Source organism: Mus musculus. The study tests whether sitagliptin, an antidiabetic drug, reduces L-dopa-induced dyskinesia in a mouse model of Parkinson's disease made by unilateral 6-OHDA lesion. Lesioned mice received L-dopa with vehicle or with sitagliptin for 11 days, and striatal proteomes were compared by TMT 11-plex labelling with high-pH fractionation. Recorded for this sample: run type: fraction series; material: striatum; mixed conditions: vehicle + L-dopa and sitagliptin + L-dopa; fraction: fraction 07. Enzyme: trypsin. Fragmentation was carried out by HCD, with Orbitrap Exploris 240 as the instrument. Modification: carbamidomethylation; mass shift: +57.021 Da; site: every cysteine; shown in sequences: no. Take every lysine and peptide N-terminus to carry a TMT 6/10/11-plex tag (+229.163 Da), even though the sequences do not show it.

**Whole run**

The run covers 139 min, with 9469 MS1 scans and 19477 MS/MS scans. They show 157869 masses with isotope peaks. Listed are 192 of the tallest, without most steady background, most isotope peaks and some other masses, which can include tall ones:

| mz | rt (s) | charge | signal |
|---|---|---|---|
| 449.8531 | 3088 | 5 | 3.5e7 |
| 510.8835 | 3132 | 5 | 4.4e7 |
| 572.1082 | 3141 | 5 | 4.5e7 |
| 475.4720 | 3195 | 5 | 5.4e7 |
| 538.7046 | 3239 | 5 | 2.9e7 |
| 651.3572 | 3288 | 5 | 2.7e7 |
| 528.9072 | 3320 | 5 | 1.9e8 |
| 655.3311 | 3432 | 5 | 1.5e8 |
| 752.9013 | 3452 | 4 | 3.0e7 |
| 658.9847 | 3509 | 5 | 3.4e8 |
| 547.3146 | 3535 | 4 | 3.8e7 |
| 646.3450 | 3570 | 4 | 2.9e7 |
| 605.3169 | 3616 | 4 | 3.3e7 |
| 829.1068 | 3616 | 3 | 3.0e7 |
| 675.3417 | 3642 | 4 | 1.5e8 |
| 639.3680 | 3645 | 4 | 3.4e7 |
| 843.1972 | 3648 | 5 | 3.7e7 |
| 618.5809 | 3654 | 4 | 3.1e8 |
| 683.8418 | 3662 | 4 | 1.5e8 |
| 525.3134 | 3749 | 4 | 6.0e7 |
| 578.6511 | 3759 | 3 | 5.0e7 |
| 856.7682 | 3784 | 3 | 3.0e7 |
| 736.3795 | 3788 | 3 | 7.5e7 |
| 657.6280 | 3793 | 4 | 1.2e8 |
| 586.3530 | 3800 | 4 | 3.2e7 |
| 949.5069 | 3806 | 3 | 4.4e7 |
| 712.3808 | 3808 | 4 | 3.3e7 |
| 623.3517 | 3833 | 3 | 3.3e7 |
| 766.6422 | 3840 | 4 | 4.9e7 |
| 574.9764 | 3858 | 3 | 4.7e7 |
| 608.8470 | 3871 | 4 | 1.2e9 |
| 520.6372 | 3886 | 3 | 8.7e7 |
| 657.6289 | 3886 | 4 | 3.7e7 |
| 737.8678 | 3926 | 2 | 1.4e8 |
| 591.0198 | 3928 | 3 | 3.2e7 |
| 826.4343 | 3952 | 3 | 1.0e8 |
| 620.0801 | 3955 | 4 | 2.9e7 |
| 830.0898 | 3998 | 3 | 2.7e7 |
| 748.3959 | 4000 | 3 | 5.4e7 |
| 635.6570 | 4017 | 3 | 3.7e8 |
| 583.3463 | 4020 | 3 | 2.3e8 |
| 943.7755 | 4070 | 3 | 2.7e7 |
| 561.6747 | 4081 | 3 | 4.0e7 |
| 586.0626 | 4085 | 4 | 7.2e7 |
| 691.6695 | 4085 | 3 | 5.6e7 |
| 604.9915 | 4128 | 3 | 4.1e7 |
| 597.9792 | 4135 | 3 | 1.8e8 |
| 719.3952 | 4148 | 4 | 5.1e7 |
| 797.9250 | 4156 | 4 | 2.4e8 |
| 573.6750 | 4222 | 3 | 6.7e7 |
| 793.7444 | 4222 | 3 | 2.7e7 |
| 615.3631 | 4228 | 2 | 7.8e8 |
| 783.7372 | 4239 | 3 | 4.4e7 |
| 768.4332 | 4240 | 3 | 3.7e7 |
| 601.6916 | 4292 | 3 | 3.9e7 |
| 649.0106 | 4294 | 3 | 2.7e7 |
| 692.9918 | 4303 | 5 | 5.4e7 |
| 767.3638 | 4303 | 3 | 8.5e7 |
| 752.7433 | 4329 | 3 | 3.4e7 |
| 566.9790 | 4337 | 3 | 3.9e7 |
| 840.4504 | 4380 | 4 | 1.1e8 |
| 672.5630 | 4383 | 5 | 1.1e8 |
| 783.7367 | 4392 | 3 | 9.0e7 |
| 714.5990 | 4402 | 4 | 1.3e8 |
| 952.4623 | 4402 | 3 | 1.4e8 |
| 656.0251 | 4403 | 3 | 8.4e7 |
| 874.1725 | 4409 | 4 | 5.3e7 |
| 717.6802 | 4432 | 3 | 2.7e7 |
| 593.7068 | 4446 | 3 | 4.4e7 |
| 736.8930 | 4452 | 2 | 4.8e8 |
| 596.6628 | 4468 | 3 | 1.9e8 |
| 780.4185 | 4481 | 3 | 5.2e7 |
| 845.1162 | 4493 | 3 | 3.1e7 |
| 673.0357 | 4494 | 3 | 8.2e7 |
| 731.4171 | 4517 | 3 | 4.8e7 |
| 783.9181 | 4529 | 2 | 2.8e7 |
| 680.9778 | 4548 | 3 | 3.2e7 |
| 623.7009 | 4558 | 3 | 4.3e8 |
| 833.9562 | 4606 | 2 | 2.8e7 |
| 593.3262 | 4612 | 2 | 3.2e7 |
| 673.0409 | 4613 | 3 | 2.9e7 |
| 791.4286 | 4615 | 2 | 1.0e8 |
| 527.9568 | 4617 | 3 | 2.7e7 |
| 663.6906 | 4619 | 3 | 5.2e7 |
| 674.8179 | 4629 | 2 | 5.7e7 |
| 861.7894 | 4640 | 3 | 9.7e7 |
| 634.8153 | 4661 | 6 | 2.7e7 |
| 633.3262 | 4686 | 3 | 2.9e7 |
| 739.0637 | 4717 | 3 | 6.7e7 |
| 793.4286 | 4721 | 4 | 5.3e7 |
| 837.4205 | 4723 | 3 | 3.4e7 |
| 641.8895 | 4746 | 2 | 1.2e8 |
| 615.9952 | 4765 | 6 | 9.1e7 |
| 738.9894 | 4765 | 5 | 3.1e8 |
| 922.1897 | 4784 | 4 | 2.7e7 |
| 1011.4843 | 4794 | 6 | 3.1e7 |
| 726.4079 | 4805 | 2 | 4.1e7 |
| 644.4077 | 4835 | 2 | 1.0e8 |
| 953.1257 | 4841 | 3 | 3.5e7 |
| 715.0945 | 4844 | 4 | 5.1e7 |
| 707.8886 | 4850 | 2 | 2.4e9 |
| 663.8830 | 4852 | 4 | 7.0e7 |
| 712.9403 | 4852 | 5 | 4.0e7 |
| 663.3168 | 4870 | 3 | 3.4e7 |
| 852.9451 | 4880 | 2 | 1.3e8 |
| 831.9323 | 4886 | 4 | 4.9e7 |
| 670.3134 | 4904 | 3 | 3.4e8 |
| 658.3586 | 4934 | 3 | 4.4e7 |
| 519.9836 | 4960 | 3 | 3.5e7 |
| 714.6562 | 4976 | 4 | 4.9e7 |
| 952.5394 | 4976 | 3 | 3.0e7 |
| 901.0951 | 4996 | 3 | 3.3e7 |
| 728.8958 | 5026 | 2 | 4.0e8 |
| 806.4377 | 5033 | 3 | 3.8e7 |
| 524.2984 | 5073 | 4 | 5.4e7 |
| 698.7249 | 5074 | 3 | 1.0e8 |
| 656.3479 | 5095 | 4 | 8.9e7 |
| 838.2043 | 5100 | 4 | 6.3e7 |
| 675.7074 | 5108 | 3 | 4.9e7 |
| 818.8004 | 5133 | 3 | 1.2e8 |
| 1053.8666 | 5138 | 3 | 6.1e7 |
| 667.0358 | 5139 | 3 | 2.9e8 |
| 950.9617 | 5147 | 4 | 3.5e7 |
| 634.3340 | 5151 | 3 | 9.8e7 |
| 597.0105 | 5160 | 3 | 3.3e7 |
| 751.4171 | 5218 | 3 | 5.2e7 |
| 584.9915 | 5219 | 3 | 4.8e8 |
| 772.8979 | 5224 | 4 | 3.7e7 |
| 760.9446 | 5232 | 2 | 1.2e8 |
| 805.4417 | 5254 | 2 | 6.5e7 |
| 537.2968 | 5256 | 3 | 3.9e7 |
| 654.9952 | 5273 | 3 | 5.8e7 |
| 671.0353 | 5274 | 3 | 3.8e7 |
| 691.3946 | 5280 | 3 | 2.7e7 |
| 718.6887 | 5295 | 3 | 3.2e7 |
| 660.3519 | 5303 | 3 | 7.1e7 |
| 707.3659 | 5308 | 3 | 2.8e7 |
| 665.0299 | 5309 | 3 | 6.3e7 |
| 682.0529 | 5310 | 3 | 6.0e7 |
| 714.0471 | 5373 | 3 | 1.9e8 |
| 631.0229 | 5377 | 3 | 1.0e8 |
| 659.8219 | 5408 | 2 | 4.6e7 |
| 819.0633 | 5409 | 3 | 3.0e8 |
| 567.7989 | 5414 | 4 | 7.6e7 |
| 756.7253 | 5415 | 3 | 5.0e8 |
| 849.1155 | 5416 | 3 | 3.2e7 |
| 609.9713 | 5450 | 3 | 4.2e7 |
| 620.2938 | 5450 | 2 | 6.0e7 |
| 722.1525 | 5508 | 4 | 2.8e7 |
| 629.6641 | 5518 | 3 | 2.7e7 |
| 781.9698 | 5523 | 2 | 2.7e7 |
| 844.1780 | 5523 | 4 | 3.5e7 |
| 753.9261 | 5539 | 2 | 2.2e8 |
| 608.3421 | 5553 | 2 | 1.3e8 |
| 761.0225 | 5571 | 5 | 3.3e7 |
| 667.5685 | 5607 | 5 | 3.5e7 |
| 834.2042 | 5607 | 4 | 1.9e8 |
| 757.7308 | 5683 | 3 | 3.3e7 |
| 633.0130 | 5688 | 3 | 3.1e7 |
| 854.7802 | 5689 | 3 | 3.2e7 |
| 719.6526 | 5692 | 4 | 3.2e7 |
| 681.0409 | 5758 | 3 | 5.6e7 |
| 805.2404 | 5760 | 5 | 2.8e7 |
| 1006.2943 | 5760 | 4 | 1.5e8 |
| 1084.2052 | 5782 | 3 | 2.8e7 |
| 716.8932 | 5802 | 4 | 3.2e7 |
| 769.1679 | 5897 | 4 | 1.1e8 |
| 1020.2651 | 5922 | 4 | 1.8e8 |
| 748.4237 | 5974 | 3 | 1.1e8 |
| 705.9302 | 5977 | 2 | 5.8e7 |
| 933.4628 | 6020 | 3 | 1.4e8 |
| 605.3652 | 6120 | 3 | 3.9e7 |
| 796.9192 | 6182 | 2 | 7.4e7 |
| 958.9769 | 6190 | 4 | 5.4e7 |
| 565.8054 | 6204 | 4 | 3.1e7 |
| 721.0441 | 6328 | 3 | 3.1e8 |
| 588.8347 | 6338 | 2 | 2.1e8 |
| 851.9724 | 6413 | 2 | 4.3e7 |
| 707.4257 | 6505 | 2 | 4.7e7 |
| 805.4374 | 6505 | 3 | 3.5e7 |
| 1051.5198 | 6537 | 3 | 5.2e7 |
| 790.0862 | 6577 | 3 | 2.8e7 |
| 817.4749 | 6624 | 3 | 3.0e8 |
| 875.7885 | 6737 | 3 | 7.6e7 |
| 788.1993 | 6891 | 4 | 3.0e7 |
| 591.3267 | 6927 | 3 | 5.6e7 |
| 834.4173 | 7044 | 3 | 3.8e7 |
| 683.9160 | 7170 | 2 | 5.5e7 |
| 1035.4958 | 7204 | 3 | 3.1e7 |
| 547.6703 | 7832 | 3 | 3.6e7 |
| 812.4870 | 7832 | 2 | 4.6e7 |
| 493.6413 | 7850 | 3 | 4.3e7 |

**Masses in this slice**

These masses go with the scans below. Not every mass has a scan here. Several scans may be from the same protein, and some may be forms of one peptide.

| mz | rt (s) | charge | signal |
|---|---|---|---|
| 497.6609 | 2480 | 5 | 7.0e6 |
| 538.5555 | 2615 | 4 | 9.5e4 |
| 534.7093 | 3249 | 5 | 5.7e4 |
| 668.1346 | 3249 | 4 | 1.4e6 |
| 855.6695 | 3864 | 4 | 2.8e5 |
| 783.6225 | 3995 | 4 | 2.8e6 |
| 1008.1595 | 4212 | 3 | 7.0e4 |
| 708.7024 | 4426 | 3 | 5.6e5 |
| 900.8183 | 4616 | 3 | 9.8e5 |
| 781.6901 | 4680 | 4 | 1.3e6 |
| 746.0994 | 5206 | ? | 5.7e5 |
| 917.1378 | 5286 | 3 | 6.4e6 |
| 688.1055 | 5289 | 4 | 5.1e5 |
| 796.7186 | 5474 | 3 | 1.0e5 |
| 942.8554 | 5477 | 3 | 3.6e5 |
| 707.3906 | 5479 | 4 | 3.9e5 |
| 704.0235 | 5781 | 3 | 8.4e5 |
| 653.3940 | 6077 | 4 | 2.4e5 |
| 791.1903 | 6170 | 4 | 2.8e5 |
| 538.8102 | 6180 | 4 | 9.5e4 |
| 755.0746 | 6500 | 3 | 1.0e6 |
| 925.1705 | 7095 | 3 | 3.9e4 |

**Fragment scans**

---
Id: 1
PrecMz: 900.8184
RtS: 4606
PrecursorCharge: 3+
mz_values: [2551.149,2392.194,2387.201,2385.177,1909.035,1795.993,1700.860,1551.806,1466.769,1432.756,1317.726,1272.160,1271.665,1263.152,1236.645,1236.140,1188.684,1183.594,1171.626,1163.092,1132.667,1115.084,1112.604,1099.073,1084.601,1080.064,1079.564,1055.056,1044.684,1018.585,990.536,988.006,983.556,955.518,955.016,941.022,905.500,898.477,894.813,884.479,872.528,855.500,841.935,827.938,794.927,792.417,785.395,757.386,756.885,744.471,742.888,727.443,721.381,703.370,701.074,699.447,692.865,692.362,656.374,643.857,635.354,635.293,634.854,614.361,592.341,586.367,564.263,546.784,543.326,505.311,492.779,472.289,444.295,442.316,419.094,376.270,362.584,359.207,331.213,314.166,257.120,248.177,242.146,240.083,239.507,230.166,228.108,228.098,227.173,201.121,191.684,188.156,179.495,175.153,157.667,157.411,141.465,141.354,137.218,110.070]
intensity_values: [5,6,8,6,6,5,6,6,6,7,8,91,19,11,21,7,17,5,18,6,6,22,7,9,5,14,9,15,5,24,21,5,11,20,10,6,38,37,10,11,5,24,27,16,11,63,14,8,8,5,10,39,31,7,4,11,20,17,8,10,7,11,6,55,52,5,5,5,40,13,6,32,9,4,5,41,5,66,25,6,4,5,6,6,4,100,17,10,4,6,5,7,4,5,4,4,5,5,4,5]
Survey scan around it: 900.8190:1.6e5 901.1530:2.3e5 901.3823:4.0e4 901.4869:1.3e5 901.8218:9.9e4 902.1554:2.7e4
Putative peptide: EIAALQQERDEGLLLAESEK
Estimated confidence: 99%
From: Rootletin (Crocc, Q8CJ40)
Matched peaks: 376.270: y1, 505.311: y2, 592.341: y3, 721.381: y4, 792.417: y5, 905.500: y6, 1018.585: y7, 1188.684: y9, 1317.726: y10, 1432.756: y11, 794.927: y12^2, 1079.564: y17^2, 1115.084: y18^2, 1171.626: y19^2, 359.207: b1, 472.289: b2, 543.326: b3, 614.361: b4, 727.443: b5, 855.500: b6, 983.556: b7, 1112.604: b8, 634.854: b9^2, 692.362: b10^2, 756.885: b11^2, 785.395: b12^2, 841.935: b13^2, 898.477: b14^2, 1909.035: b15, 955.016: b15^2, 990.536: b16^2, 1055.056: b17^2, 1163.092: b19^2, 703.370: y4-H2O, 1700.860: y13-NH3, 331.213: a1, 444.295: a2, 586.367: a4, 699.447: a5, 1084.601: a8, 894.813: p-H2O^3, 227.173: internal-LL, 242.146: internal-LQ, 257.120: internal-QQ, 314.166: internal-LAE, 230.166: intact tag, 635.354: b9^2 isotope, 692.865: b10^2 isotope, 757.386: b11^2 isotope, 955.518: b15^2 isotope, 1080.064: y17^2 isotope

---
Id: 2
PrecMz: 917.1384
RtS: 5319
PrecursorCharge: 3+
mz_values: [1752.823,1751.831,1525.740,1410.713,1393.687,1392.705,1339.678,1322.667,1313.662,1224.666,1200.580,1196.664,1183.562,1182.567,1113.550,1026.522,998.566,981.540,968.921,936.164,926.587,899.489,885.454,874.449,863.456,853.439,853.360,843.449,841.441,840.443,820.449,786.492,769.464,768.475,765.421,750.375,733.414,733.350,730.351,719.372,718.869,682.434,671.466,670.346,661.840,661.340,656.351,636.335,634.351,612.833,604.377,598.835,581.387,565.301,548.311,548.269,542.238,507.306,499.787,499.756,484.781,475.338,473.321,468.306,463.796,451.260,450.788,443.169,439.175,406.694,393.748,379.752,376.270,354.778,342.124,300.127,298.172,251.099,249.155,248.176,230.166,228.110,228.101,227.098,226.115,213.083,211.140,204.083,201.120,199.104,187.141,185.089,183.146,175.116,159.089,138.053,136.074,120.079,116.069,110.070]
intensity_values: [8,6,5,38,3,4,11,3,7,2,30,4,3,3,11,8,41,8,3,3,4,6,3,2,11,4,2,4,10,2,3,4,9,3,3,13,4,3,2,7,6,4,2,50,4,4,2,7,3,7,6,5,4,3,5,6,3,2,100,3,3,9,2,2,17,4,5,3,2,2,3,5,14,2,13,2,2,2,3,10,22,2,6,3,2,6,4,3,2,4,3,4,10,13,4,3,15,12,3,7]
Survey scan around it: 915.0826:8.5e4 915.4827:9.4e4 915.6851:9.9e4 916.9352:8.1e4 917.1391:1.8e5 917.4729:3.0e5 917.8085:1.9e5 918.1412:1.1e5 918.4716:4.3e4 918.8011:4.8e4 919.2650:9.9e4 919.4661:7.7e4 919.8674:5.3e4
Putative peptide: VRLTSPDPEDPLSSYINANYIR
Estimated confidence: 99%
From: Tyrosine-protein phosphatase non-receptor type 5 (Ptpn5, P54830)
Matched peaks: 175.116: y1, 451.260: y3, 565.301: y4, 636.335: y5, 750.375: y6, 863.456: y7, 1026.522: y8, 1113.550: y9, 1200.580: y10, 1313.662: y11, 1410.713: y12, 1525.740: y13, 1751.831: y15, 786.492: b5, 393.748: b5^2, 998.566: b7, 499.787: b7^2, 548.311: b8^2, 1224.666: b9, 612.833: b9^2, 1339.678: b10, 670.346: b10^2, 718.869: b11^2, 548.269: y4-NH3, 733.350: y6-NH3, 1182.567: y10-H2O, 1183.562: y10-NH3, 1392.705: y12-H2O, 1393.687: y12-NH3, 468.306: b2-NH3, 581.387: b3-NH3, 682.434: b4-NH3, 768.475: b5-H2O, 769.464: b5-NH3, 981.540: b7-NH3, 1322.667: b10-NH3, 661.340: b10-H2O^2, 853.439: b14-H2O^2, 1196.664: a9, 183.146: internal-PL-CO, 185.089: internal-SP, 199.104: internal-PE-CO, 201.120: internal-LS, 211.140: internal-PL, 213.083: internal-PD, 227.098: internal-PE, 251.099: internal-SY, 298.172: internal-PLS, 300.127: internal-NAN, 342.124: internal-DPE, 439.175: internal-PDPE, 136.074: immonium Y, 230.166: intact tag, 661.840: b10-H2O^2 isotope, 719.372: b11^2 isotope, 1752.823: y15 isotope

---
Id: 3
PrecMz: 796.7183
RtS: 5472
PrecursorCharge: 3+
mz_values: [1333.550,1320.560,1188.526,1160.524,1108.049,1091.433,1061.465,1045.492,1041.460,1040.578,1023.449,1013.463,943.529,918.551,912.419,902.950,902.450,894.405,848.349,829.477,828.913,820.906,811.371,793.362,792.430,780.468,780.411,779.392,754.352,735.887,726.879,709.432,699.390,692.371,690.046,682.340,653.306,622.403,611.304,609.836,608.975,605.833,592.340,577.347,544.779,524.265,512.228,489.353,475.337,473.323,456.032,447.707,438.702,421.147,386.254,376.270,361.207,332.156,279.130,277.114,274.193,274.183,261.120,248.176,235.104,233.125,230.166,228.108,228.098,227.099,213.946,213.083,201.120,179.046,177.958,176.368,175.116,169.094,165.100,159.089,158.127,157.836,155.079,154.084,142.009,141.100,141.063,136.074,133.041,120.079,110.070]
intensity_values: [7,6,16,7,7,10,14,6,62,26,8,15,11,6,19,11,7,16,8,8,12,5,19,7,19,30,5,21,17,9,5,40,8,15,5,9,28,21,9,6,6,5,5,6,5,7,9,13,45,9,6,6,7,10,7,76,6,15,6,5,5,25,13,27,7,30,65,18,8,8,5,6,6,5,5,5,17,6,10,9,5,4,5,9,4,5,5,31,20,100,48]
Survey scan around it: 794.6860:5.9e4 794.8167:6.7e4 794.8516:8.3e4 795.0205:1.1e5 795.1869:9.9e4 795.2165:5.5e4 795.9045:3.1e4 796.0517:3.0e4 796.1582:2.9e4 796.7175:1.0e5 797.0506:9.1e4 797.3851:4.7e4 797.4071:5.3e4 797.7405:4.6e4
Putative peptide: MYETGTEFCPYASFVK
Estimated confidence: 99%
From: Potassium channel tetramerisation domain containing 1 (Kctd1, E9Q6T9)
Matched peaks: 376.270: y1, 475.337: y2, 622.403: y3, 709.432: y4, 780.468: y5, 943.529: y6, 1040.578: y7, 361.207: b1, 524.265: b2, 653.306: b3, 754.352: b4, 811.371: b5, 912.419: b6, 1041.460: b7, 1188.526: b8, 793.362: b5-H2O, 894.405: b6-H2O, 1023.449: b7-H2O, 1013.463: a7, 1160.524: a8, 233.125: internal-PY-CO, 235.104: internal-YA, 261.120: internal-PY, 277.114: internal-EF, 332.156: internal-PYA, 421.147: internal-CPY, 120.079: immonium F, 133.041: immonium C(cam), 136.074: immonium Y, 230.166: intact tag

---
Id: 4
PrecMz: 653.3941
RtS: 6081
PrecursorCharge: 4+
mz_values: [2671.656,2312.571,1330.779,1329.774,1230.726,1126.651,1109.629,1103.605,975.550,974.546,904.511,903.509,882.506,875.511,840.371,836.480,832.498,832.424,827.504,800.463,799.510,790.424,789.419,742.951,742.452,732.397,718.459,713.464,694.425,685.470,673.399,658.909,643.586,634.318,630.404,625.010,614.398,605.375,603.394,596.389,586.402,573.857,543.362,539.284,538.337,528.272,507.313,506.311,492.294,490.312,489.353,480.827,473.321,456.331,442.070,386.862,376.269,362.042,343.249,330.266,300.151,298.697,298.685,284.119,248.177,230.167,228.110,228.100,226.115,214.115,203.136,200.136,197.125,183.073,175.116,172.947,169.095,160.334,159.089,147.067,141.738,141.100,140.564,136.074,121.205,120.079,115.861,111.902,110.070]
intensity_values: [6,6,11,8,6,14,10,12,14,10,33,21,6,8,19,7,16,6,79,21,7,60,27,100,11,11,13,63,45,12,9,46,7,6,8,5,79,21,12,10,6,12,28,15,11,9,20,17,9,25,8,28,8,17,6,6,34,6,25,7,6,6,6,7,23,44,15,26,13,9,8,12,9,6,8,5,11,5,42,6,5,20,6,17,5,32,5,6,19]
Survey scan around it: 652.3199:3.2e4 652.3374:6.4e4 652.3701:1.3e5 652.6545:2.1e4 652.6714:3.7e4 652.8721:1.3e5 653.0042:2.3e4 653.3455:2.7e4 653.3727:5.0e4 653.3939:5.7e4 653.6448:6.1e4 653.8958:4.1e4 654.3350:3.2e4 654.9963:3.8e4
Putative peptide: LLSAVNLADPAGLADKLNK
Estimated confidence: 99%
From: Autophagy-related protein 2 homolog A (Atg2a, Q6P4T0)
Matched peaks: 376.269: y1, 490.312: y2, 603.394: y3, 480.827: y4^2, 538.337: y5^2, 573.857: y6^2, 630.404: y7^2, 658.909: y8^2, 694.425: y9^2, 742.951: y10^2, 800.463: y11^2, 343.249: b1, 456.331: b2, 543.362: b3, 614.398: b4, 713.464: b5, 827.504: b6, 1126.651: b9, 596.389: b4-H2O, 1109.629: b9-NH3, 586.402: a4, 685.470: a5, 799.510: a6, 141.100: internal-PA-CO, 169.095: internal-PA, 214.115: internal-VN, 226.115: internal-PAG, 284.119: internal-ADP, 300.151: internal-LAD, 230.167: intact tag

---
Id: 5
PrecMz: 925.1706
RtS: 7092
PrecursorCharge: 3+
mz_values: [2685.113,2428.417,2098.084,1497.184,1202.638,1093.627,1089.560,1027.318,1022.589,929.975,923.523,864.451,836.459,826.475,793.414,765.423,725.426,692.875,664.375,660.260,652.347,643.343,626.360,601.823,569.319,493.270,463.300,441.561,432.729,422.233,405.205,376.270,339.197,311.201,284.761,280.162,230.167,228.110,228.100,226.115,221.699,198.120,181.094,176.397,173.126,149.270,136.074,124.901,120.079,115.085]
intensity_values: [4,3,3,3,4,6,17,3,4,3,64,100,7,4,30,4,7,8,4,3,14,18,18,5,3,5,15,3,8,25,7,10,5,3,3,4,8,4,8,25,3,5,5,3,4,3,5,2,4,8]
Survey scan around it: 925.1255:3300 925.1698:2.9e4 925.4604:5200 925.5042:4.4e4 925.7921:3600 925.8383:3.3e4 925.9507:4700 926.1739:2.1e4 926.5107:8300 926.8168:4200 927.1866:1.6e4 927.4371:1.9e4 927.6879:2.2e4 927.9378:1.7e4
Putative peptide: FLSSEAPQITVFMAVPTVYSK
Estimated confidence: 99%
From: Malonate--CoA ligase ACSF3, mitochondrial (Acsf3, Q3URE1)
Matched peaks: 376.270: y1, 463.300: y2, 626.360: y3, 725.426: y4, 826.475: y5, 923.523: y6, 1022.589: y7, 1093.627: y8, 664.375: b4, 793.414: b5, 864.451: b6, 1089.560: b8, 1202.638: b9, 765.423: a5, 836.459: a6, 198.120: internal-PQ-CO, 226.115: internal-PQ, 339.197: internal-PQI, 120.079: immonium F, 136.074: immonium Y, 230.167: intact tag

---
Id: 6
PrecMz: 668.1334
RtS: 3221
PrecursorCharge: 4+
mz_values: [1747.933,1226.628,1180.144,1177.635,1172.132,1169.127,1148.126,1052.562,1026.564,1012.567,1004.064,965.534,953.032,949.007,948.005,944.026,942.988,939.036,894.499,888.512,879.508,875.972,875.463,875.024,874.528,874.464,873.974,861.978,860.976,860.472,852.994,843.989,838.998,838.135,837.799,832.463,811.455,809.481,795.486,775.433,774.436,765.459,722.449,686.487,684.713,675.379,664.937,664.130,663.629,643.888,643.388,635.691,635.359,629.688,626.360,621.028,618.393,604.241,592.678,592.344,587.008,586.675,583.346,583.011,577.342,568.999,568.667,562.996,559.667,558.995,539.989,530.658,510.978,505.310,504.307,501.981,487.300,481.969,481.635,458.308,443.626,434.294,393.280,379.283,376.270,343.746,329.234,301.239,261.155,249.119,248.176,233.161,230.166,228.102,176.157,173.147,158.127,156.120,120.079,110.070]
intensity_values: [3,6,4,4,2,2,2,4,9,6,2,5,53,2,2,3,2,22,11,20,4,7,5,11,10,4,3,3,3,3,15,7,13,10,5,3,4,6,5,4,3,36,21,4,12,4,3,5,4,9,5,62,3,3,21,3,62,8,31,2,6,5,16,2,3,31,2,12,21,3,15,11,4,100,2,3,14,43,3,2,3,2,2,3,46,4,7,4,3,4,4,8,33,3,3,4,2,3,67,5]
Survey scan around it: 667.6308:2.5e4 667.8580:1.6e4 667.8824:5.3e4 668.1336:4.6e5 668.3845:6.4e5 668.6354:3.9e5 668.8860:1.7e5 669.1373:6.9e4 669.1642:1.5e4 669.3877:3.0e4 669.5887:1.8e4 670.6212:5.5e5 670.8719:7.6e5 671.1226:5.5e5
Putative peptide: VKVGKEDSSSAEFLEK
Estimated confidence: 99%
From: Sorting nexin-1 (Snx1, Q9WV80)
Matched peaks: 376.270: y1, 505.310: y2, 618.393: y3, 765.459: y4, 894.499: y5, 965.534: y6, 1052.562: y7, 1226.628: y9, 942.988: y13^2, 329.234: b1, 686.487: b2, 343.746: b2^2, 393.280: b3^2, 664.937: b6^2, 443.626: b6^3, 722.449: b7^2, 481.969: b7^3, 510.978: b8^3, 809.481: b9^2, 539.989: b9^3, 852.994: b10^2, 568.999: b10^3, 888.512: b11^2, 592.678: b11^3, 953.032: b12^2, 635.691: b12^3, 1026.564: b13^2, 684.713: b13^3, 487.300: y2-H2O, 843.989: b10-H2O^2, 879.508: b11-H2O^2, 944.026: b12-H2O^2, 301.239: a1, 663.629: p-H2O^4, 233.161: internal-FL-CO, 261.155: internal-FL, 643.388: internal-VGKE, 120.079: immonium F, 230.166: intact tag

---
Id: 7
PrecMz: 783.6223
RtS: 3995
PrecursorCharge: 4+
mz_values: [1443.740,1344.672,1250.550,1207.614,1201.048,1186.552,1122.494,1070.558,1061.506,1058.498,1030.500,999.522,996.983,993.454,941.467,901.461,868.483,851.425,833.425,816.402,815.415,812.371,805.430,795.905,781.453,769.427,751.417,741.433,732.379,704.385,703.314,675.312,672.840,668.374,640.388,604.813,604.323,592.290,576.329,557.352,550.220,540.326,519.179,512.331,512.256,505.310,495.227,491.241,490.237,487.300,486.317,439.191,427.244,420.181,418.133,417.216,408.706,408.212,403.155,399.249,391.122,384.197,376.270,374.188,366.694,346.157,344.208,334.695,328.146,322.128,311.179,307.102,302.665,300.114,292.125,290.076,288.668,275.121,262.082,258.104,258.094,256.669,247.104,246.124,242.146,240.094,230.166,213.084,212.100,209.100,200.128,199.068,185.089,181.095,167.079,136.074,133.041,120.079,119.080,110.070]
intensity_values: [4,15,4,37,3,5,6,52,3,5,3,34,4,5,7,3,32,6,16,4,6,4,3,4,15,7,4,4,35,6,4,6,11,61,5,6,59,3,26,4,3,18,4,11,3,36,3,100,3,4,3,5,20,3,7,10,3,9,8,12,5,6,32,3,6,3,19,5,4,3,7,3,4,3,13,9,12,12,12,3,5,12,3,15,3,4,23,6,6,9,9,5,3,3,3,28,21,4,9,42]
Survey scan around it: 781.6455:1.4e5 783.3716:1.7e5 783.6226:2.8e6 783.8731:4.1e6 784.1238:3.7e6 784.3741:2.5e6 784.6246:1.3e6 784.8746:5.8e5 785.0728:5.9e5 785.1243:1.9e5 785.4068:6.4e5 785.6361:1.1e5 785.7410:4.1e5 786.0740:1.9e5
Putative peptide: GGM[+15.9949]IQTCEQYQFVHHAMSLYEK
Estimated confidence: 99%
From: Tyrosine-protein phosphatase non-receptor type 5 (Ptpn5, P54830)
Matched peaks: 376.270: y1, 505.310: y2, 668.374: y3, 781.453: y4, 868.483: y5, 999.522: y6, 1070.558: y7, 1207.614: y8, 1344.672: y9, 672.840: y9^2, 1443.740: y10, 795.905: y11^2, 941.467: y13^2, 344.208: b2, 491.241: b3, 604.323: b4, 732.379: b5, 833.425: b6, 993.454: b7, 1122.494: b8, 1250.550: b9, 487.300: y2-H2O, 851.425: y12-NH3^2, 996.983: y14-NH3^2, 1061.506: y15-NH3^2, 427.244: b3-CH4SO, 540.326: b4-CH4SO, 769.427: b6-CH4SO, 815.415: b6-H2O, 816.402: b6-NH3, 1058.498: b8-CH4SO, 1186.552: b9-CH4SO, 576.329: a4, 704.385: a5, 805.430: a6, 209.100: internal-HA, 240.094: internal-EQ-H2O, 242.146: internal-IQ, 258.104: internal-EQ, 262.082: internal-TC, 275.121: internal-HH, 290.076: internal-CE, 292.125: internal-QY, 346.157: internal-HHA, 374.188: internal-VHH, 384.197: internal-FVH, 391.122: internal-TCE, 418.133: internal-CEQ, 420.181: internal-QYQ, 439.191: internal-YQF, 512.256: internal-QFVH, 519.179: internal-QTCE, 110.070: immonium H, 120.079: immonium F, 133.041: immonium C(cam), 136.074: immonium Y, 230.166: intact tag

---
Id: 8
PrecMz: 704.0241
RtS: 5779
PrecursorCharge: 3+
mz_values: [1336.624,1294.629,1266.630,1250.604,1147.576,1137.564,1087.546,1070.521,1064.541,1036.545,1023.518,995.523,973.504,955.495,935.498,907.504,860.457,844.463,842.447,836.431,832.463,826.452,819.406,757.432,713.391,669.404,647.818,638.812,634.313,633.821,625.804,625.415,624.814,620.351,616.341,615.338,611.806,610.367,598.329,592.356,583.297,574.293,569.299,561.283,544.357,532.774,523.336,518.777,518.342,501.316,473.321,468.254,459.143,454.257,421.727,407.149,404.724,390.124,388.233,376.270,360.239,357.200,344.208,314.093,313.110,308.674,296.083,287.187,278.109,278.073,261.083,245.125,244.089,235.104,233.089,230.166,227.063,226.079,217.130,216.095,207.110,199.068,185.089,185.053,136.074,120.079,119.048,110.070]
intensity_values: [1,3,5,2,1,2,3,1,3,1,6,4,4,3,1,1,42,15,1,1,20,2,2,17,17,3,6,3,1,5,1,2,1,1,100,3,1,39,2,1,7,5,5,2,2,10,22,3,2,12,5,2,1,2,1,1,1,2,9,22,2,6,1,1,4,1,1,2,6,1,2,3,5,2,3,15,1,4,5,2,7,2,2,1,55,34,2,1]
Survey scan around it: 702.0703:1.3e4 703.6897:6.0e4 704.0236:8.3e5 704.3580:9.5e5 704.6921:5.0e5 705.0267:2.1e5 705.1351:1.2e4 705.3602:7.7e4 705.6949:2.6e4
Putative peptide: GTIDPFYNESFSFK
Estimated confidence: 99%
From: Synaptotagmin-17 (Syt17, Q920M7)
Matched peaks: 376.270: y1, 523.336: y2, 610.367: y3, 757.432: y4, 844.463: y5, 973.504: y6, 1087.546: y7, 1250.604: y8, 625.804: y8^2, 287.187: b1, 388.233: b2, 501.316: b3, 616.341: b4, 713.391: b5, 860.457: b6, 1023.518: b7, 1137.564: b8, 592.356: y3-H2O, 826.452: y5-H2O, 955.495: y6-H2O, 1070.521: y7-NH3, 598.329: b4-H2O, 842.447: b6-H2O, 360.239: a2, 473.321: a3, 832.463: a6, 995.523: a7, 207.110: internal-SF-CO, 216.095: internal-NE-CO, 217.130: internal-PF-CO, 226.079: internal-NE-H2O, 235.104: internal-SF, 244.089: internal-NE, 245.125: internal-PF, 278.109: internal-YN, 407.149: internal-YNE, 120.079: immonium F, 136.074: immonium Y, 230.166: intact tag

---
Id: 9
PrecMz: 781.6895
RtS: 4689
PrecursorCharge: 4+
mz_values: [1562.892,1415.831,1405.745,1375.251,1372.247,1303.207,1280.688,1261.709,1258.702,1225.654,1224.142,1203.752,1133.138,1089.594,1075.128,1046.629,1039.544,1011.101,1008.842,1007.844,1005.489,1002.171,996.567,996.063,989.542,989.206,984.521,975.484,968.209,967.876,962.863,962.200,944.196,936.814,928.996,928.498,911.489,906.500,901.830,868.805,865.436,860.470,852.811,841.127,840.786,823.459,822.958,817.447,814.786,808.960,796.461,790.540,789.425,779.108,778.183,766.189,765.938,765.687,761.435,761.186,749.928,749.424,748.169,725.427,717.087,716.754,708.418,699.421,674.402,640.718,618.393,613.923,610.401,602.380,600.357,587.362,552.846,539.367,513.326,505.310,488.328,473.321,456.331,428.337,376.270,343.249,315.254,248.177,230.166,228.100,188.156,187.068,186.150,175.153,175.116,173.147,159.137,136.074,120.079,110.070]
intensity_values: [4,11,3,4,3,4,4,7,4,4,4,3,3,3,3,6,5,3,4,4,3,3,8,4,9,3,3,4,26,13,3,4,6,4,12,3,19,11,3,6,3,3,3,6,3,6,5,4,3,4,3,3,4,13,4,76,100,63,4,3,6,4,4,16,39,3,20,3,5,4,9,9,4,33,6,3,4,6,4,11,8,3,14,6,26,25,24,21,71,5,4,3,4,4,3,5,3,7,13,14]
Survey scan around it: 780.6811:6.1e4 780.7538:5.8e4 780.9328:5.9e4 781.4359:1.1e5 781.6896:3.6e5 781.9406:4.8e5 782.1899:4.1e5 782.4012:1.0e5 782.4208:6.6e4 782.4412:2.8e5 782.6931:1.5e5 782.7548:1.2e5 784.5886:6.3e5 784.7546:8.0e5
Putative peptide: ILM[+15.9949]ADADGATKFPDVEKLEK
Estimated confidence: 99%
From: Dolichyl-phosphate beta-glucosyltransferase (Alg5, Q9DB25)
Matched peaks: 376.270: y1, 505.310: y2, 618.393: y3, 488.328: y4^2, 552.846: y5^2, 1203.752: y6, 602.380: y6^2, 1415.831: y8, 708.418: y8^2, 1562.892: y9, 640.718: y10^3, 1011.101: y11^2, 1075.128: y13^2, 717.087: y13^3, 779.108: y15^3, 817.447: y16^3, 841.127: y17^3, 343.249: b1, 456.331: b2, 674.402: b4, 789.425: b5, 975.484: b7, 539.367: b3-CH4SO, 610.401: b4-CH4SO, 725.427: b5-CH4SO, 796.461: b6-CH4SO, 911.489: b7-CH4SO, 1039.544: b9-CH4SO, 315.254: a1, 428.337: a2, 761.435: a5, 765.687: p-CH4SO^4, 587.362: internal-GATK, 120.079: immonium F, 230.166: intact tag, 765.938: p-CH4SO^4 isotope, 766.189: p-CH4SO^4 2nd isotope

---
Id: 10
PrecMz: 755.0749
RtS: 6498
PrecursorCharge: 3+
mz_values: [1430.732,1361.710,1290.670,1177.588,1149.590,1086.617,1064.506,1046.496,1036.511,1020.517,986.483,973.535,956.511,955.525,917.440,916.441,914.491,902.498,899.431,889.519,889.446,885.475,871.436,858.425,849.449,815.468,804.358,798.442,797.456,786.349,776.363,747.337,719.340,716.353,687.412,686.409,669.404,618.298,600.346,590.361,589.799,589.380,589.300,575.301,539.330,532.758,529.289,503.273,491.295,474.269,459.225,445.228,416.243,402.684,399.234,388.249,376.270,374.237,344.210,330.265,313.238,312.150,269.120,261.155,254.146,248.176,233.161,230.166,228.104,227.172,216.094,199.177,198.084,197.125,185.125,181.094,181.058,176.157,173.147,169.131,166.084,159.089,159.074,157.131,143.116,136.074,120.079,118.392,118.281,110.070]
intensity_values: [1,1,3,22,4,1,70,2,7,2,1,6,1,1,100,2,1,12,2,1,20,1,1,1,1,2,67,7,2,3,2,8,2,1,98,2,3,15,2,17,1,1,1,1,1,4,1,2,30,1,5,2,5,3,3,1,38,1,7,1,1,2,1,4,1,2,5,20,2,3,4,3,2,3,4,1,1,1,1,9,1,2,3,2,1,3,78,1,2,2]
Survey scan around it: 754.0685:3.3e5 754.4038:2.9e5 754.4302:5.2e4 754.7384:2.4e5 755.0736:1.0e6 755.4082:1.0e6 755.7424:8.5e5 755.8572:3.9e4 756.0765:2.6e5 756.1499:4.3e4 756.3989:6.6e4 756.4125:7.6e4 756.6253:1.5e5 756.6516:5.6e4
Putative peptide: WSDEGIFLLASQPVDK
Estimated confidence: 99%
From: Guanine nucleotide exchange factor DBS (Mcf2l, E9PXE2)
Matched peaks: 376.270: y1, 491.295: y2, 590.361: y3, 687.412: y4, 344.210: y4^2, 815.468: y5, 902.498: y6, 973.535: y7, 1086.617: y8, 416.243: b1, 503.273: b2, 618.298: b3, 747.337: b4, 804.358: b5, 917.440: b6, 1064.506: b7, 1177.588: b8, 1290.670: b9, 1361.710: b10, 474.269: y2-NH3, 669.404: y4-H2O, 797.456: y5-H2O, 798.442: y5-NH3, 399.234: y5-H2O^2, 885.475: y6-NH3, 955.525: y7-H2O, 956.511: y7-NH3, 786.349: b5-H2O, 899.431: b6-H2O, 1046.496: b7-H2O, 1430.732: b11-H2O, 388.249: a1, 719.340: a4, 776.363: a5, 889.446: a6, 1036.511: a7, 1149.590: a8, 157.131: internal-LA-CO, 159.074: internal-AS, 169.131: internal-PV-CO, 185.125: internal-LA, 197.125: internal-PV, 198.084: internal-SQ-H2O, 199.177: internal-LL-CO, 216.094: internal-SQ, 227.172: internal-LL, 233.161: internal-IF-CO, 261.155: internal-IF, 312.150: internal-PVD, 374.237: internal-IFL, 120.079: immonium F, 159.089: immonium W, 230.166: intact tag

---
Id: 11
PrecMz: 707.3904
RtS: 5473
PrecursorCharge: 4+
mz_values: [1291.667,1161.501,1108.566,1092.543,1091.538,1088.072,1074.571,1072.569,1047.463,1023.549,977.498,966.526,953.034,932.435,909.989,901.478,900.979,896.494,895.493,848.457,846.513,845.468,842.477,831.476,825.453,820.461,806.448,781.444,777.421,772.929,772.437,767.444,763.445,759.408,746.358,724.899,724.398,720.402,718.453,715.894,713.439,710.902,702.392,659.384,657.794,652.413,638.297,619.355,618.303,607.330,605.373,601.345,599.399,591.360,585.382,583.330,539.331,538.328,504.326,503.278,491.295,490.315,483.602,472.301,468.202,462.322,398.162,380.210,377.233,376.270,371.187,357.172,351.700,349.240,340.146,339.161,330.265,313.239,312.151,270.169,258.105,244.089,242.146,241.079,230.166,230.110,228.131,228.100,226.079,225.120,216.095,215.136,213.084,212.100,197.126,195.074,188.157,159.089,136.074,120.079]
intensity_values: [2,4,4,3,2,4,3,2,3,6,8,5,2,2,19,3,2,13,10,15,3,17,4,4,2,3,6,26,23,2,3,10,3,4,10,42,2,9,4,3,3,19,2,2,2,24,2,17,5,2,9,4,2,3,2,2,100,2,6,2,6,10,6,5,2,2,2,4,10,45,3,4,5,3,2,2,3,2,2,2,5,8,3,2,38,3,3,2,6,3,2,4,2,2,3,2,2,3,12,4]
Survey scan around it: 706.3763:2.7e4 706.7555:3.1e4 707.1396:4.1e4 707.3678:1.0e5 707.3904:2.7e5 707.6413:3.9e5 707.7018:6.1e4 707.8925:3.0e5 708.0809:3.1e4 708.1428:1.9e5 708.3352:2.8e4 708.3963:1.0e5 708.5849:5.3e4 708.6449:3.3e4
Putative peptide: FLETGAENKIQELNEIYK
Estimated confidence: 99%
From: Guanine nucleotide exchange factor DBS (Mcf2l, E9PXE2)
Matched peaks: 376.270: y1, 539.331: y2, 270.169: y2^2, 652.413: y3, 895.493: y5, 377.233: b1, 490.315: b2, 619.355: b3, 720.402: b4, 777.421: b5, 848.457: b6, 977.498: b7, 1091.538: b8, 724.899: b9^2, 781.444: b10^2, 845.468: b11^2, 909.989: b12^2, 966.526: b13^2, 1023.549: b14^2, 1088.072: b15^2, 763.445: y4-H2O, 472.301: b2-H2O, 601.345: b3-H2O, 702.392: b4-H2O, 759.408: b5-H2O, 715.894: b9-H2O^2, 772.437: b10-H2O^2, 772.929: b10-NH3^2, 900.979: b12-H2O^2, 901.478: b12-NH3^2, 349.240: a1, 462.322: a2, 591.360: a3, 820.461: a6, 212.100: internal-TGA-H2O, 216.095: internal-EN-CO, 226.079: internal-EN-H2O, 228.131: internal-LN, 230.110: internal-TGA, 242.146: internal-IQ, 244.089: internal-EN, 258.105: internal-QE, 339.161: internal-ELN-H2O, 357.172: internal-ELN, 371.187: internal-IQE, 585.382: internal-NKI, 599.399: internal-KIQ, 713.439: internal-NKIQ, 120.079: immonium F, 136.074: immonium Y, 230.166: intact tag, 1092.543: b8 isotope
Another precursor seems to contribute: ICDQWDNLGALTQK/3 at m/z 707.37, with 503.278: b2, 504.326: y2, 605.373: y3, 618.303: b3, 718.453: y4, 746.358: b4, 846.513: y6, 932.435: b5, 1047.463: b6, 1161.501: b7

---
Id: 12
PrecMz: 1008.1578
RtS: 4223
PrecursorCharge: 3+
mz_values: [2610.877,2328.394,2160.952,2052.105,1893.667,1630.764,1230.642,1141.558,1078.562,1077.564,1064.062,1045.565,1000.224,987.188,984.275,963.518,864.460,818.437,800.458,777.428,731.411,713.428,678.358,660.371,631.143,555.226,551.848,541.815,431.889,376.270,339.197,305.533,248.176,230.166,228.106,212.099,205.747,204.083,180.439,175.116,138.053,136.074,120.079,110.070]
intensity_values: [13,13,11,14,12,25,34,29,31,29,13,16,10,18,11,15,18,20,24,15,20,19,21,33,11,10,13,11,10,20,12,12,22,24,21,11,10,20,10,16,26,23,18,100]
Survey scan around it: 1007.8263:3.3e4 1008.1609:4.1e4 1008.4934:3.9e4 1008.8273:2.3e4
Putative peptide: TM[+15.9949]SIVSYNHLGNNDGQNLSAPLQFR at M+1
Estimated confidence: 90%
From: Inositol-3-phosphate synthase 1 (Isyna1, Q9JHU9)
Matched peaks: 175.116: y1, 660.371: y5, 731.411: y6, 818.437: y7, 1045.565: y9, 1230.642: y11, 1630.764: y15, 678.358: b4, 777.428: b5, 864.460: b6, 1141.558: b8, 713.428: b5-CH4SO, 800.458: b6-CH4SO, 963.518: b7-CH4SO, 1077.564: b8-CH4SO, 339.197: internal-PLQ, 110.070: immonium H, 120.079: immonium F, 136.074: immonium Y, 230.166: intact tag, 1078.562: b8-CH4SO isotope

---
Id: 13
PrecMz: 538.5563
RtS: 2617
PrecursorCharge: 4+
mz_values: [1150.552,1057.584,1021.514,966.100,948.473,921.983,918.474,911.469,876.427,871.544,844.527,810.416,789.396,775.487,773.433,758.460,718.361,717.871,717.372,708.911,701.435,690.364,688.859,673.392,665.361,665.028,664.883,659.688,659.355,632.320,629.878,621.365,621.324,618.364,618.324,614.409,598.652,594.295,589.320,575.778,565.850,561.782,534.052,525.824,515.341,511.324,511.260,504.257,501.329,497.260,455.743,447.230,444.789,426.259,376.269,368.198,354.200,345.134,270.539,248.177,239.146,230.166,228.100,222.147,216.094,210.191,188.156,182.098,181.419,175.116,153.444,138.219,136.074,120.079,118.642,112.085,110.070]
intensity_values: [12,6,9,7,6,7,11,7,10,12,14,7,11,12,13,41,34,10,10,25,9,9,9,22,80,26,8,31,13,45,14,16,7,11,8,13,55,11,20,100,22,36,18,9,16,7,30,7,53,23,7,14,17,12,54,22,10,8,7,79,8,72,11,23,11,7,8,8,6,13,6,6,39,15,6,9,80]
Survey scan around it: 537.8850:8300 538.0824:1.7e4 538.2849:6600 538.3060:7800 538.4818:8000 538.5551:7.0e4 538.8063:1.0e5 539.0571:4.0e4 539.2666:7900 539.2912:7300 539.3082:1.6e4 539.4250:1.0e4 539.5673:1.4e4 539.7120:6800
Putative peptide: GRYEASQELLGSVRK
Estimated confidence: 99%
From: Rootletin (Crocc, Q8CJ40)
Matched peaks: 376.269: y1, 775.487: y5, 444.789: y6^2, 501.329: y7^2, 565.850: y8^2, 629.878: y9^2, 673.392: y10^2, 708.911: y11^2, 773.433: y12^2, 222.147: b2^2, 368.198: b4^2, 447.230: b6^2, 1021.514: b7, 511.260: b7^2, 1150.552: b8, 575.778: b8^2, 632.320: b9^2, 688.859: b10^2, 717.372: b11^2, 810.416: b13^2, 515.341: y2-NH3, 614.409: y3-NH3, 701.435: y4-NH3, 758.460: y5-NH3, 871.544: y6-NH3, 621.365: y9-NH3^2, 664.883: y10-NH3^2, 426.259: b2-NH3, 589.320: b3-NH3, 718.361: b4-NH3, 789.396: b5-NH3, 876.427: b6-NH3, 534.052: p-H2O^4, 216.094: internal-SQ, 345.134: internal-SQE, 112.085: immonium R-NH3, 136.074: immonium Y, 230.166: intact tag, 717.871: b11^2 isotope

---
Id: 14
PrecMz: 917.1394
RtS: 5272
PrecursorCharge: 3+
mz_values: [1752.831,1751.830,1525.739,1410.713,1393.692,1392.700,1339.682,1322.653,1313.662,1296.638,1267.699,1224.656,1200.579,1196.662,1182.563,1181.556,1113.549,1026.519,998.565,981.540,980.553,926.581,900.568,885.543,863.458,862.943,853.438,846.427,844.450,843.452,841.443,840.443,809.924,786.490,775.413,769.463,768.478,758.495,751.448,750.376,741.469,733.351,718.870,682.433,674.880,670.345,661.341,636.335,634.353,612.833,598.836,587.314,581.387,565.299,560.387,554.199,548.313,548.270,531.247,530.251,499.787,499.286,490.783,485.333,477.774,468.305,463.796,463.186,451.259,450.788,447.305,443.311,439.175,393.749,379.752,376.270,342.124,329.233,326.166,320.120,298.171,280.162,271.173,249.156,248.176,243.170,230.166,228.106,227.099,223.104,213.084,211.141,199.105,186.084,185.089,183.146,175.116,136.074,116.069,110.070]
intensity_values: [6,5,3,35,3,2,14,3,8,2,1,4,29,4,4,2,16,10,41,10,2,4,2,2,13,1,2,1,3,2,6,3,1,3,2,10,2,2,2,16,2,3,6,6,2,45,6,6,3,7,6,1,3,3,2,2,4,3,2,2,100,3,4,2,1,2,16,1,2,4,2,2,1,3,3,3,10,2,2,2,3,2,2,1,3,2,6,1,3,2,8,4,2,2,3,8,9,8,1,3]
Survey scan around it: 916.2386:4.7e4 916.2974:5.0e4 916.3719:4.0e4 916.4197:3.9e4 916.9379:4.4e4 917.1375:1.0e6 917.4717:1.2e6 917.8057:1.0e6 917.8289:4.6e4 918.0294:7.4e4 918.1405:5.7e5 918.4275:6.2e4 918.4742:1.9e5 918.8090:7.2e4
Same precursor as scan 2. Shared peaks include scan 2's y7, y8, y9, y10, y11, y12, y13 and y15.
Putative peptide: VRLTSPDPEDPLSSYINANYIR
Estimated confidence: 99%
From: Tyrosine-protein phosphatase non-receptor type 5 (Ptpn5, P54830)
Matched peaks: 175.116: y1, 451.259: y3, 565.299: y4, 636.335: y5, 750.376: y6, 863.458: y7, 1026.519: y8, 1113.549: y9, 1200.579: y10, 1313.662: y11, 1410.713: y12, 1525.739: y13, 1751.830: y15, 329.233: b1, 485.333: b2, 243.170: b2^2, 786.490: b5, 393.749: b5^2, 998.565: b7, 499.787: b7^2, 548.313: b8^2, 1224.656: b9, 612.833: b9^2, 1339.682: b10, 670.345: b10^2, 718.870: b11^2, 775.413: b12^2, 271.173: y2-NH3, 548.270: y4-NH3, 733.351: y6-NH3, 846.427: y7-NH3, 1182.563: y10-H2O, 1296.638: y11-NH3, 1392.700: y12-H2O, 1393.692: y12-NH3, 468.305: b2-NH3, 581.387: b3-NH3, 682.433: b4-NH3, 768.478: b5-H2O, 769.463: b5-NH3, 980.553: b7-H2O, 981.540: b7-NH3, 490.783: b7-H2O^2, 1322.653: b10-NH3, 661.341: b10-H2O^2, 809.924: b13-H2O^2, 853.438: b14-H2O^2, 758.495: a5, 1196.662: a9, 183.146: internal-PL-CO, 185.089: internal-SP, 186.084: internal-NA, 199.105: internal-PE-CO, 211.141: internal-PL, 213.084: internal-PD, 227.099: internal-PE, 280.162: internal-PLS-H2O, 298.171: internal-PLS, 326.166: internal-DPL, 342.124: internal-DPE, 439.175: internal-PDPE, 463.186: internal-NANY, 554.199: internal-PDPED, 136.074: immonium Y, 230.166: intact tag, 1752.831: y15 isotope

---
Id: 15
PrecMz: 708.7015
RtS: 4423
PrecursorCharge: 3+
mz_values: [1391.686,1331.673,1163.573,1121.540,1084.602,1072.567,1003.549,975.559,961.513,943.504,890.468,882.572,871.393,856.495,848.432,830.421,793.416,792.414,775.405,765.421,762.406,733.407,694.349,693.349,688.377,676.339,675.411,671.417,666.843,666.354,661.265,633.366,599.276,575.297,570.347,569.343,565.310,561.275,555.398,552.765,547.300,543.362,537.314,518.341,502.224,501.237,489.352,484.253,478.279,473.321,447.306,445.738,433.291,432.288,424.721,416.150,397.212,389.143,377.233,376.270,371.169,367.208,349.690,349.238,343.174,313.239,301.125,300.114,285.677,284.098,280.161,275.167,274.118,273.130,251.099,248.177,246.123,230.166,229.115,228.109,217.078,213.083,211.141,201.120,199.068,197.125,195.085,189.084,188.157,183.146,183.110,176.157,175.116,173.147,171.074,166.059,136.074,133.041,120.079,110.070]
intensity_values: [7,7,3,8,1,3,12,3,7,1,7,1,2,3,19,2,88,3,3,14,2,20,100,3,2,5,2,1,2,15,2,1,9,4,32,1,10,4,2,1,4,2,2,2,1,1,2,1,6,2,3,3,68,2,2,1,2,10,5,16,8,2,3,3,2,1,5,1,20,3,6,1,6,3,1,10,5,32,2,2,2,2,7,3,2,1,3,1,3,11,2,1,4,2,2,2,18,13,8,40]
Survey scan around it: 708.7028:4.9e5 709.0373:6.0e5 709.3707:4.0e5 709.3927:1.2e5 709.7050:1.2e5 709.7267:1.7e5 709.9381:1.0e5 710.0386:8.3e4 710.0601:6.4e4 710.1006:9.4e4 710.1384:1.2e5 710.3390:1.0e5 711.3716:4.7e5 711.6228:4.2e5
Putative peptide: FTSEVPICLDYHGK
Estimated confidence: 99%
From: Autophagy-related protein 2 homolog A (Atg2a, Q6P4T0)
Matched peaks: 376.270: y1, 433.291: y2, 570.347: y3, 285.677: y3^2, 733.407: y4, 367.208: y4^2, 848.432: y5, 424.721: y5^2, 961.513: y6, 1121.540: y7, 561.275: y7^2, 1331.673: y9, 377.233: b1, 478.279: b2, 565.310: b3, 694.349: b4, 793.416: b5, 890.468: b6, 1003.549: b7, 1163.573: b8, 1391.686: b10, 830.421: y5-H2O, 943.504: y6-H2O, 552.765: y7-NH3^2, 547.300: b3-H2O, 676.339: b4-H2O, 775.405: b5-H2O, 349.238: a1, 537.314: a3, 666.354: a4, 765.421: a5, 975.559: a7, 171.074: internal-TS-H2O, 183.146: internal-PI-CO, 189.084: internal-TS, 195.085: internal-HG, 197.125: internal-VP, 199.068: internal-SE-H2O, 201.120: internal-EV-CO, 211.141: internal-PI, 217.078: internal-SE, 229.115: internal-EV, 246.123: internal-IC-CO, 273.130: internal-YH-CO, 274.118: internal-IC, 301.125: internal-YH, 371.169: internal-PIC, 389.143: internal-CLD, 416.150: internal-DYH, 484.253: internal-PICL, 502.224: internal-ICLD, 599.276: internal-PICLD, 110.070: immonium H, 120.079: immonium F, 133.041: immonium C(cam), 136.074: immonium Y, 230.166: intact tag

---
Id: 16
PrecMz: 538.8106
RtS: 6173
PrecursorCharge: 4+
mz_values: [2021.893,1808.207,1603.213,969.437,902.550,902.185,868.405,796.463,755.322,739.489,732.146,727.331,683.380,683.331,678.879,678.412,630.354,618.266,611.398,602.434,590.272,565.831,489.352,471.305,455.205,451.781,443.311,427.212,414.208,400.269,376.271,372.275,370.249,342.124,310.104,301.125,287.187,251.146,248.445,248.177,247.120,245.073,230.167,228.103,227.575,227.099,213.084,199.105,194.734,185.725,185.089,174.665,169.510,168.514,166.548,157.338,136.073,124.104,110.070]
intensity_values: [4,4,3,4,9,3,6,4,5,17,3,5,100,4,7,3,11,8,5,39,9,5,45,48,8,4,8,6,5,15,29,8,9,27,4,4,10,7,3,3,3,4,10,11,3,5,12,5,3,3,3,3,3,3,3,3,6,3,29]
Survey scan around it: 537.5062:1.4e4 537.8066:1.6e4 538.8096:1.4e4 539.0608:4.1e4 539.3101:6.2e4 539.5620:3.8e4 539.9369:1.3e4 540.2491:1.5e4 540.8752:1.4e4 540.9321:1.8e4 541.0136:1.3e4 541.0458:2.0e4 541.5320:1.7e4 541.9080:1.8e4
Putative peptide: GLAPDLPEDLYHLIK
Estimated confidence: 99%
From: Small ribosomal subunit protein uS15 (Rps13, P62301)
Matched peaks: 376.271: y1, 489.352: y2, 602.434: y3, 739.489: y4, 370.249: y4^2, 902.550: y5, 451.781: y5^2, 565.831: y7^2, 630.354: y8^2, 678.879: y9^2, 287.187: b1, 400.269: b2, 471.305: b3, 683.380: b5, 796.463: b6, 372.275: a2, 443.311: a3, 185.089: internal-PD-CO, 199.105: internal-PE-CO, 213.084: internal-PD, 227.099: internal-PE, 245.073: internal-ED, 251.146: internal-HL, 301.125: internal-YH, 342.124: internal-PED, 414.208: internal-LYH, 455.205: internal-DLPE, 618.266: internal-PEDLY, 755.322: internal-PEDLYH, 110.070: immonium H, 136.073: immonium Y, 230.167: intact tag

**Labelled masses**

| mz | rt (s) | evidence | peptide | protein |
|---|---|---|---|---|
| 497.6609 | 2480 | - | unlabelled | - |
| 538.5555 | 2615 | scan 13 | GRYEASQELLGSVRK | Crocc |
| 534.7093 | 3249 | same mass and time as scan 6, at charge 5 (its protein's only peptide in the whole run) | VKVGKEDSSSAEFLEK | Snx1 (rests on one peptide) |
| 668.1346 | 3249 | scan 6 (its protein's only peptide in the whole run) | VKVGKEDSSSAEFLEK | Snx1 (rests on one peptide) |
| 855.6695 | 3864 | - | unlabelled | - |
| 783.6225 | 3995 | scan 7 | GGM[+15.9949]IQTCEQYQFVHHAMSLYEK | Ptpn5 |
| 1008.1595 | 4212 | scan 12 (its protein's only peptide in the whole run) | TM[+15.9949]SIVSYNHLGNNDGQNLSAPLQFR at M+1 | Isyna1 (rests on one peptide) |
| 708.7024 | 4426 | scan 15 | FTSEVPICLDYHGK | Atg2a |
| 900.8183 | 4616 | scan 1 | EIAALQQERDEGLLLAESEK | Crocc |
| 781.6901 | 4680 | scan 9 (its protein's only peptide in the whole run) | ILM[+15.9949]ADADGATKFPDVEKLEK | Alg5 (rests on one peptide) |
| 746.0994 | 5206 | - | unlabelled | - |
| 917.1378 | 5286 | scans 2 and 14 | VRLTSPDPEDPLSSYINANYIR | Ptpn5 |
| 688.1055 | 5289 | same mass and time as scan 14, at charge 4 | VRLTSPDPEDPLSSYINANYIR | Ptpn5 |
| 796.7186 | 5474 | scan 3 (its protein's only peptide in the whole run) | MYETGTEFCPYASFVK | Kctd1 (rests on one peptide) |
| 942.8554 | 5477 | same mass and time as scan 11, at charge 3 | FLETGAENKIQELNEIYK | Mcf2l |
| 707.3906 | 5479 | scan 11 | FLETGAENKIQELNEIYK | Mcf2l |
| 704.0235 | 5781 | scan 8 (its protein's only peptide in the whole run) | GTIDPFYNESFSFK | Syt17 (rests on one peptide) |
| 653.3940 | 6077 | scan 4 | LLSAVNLADPAGLADKLNK | Atg2a |
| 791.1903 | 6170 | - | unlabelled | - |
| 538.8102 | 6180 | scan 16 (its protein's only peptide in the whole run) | GLAPDLPEDLYHLIK | Rps13 (rests on one peptide) |
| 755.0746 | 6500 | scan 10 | WSDEGIFLLASQPVDK | Mcf2l |
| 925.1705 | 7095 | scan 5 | FLSSEAPQITVFMAVPTVYSK | Acsf3 |

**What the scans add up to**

- Scans 1 and 13: 2 peptides of Rootletin (Crocc, Q8CJ40). These scans cover residues 541-555 and 1042-1061 of its 2009 residues.
- Scans 2, 7 and 14: 2 peptides of Tyrosine-protein phosphatase non-receptor type 5 (Ptpn5, P54830). These scans cover residues 315-336 and 512-533 of its 541 residues.
- Scans 4 and 15: 2 peptides of Autophagy-related protein 2 homolog A (Atg2a, Q6P4T0). These scans cover residues 300-318 and 1645-1658 of its 1914 residues.
- Scans 10 and 11: 2 peptides of Guanine nucleotide exchange factor DBS (Mcf2l, E9PXE2). These scans cover residues 440-455 and 472-489 of its 1175 residues.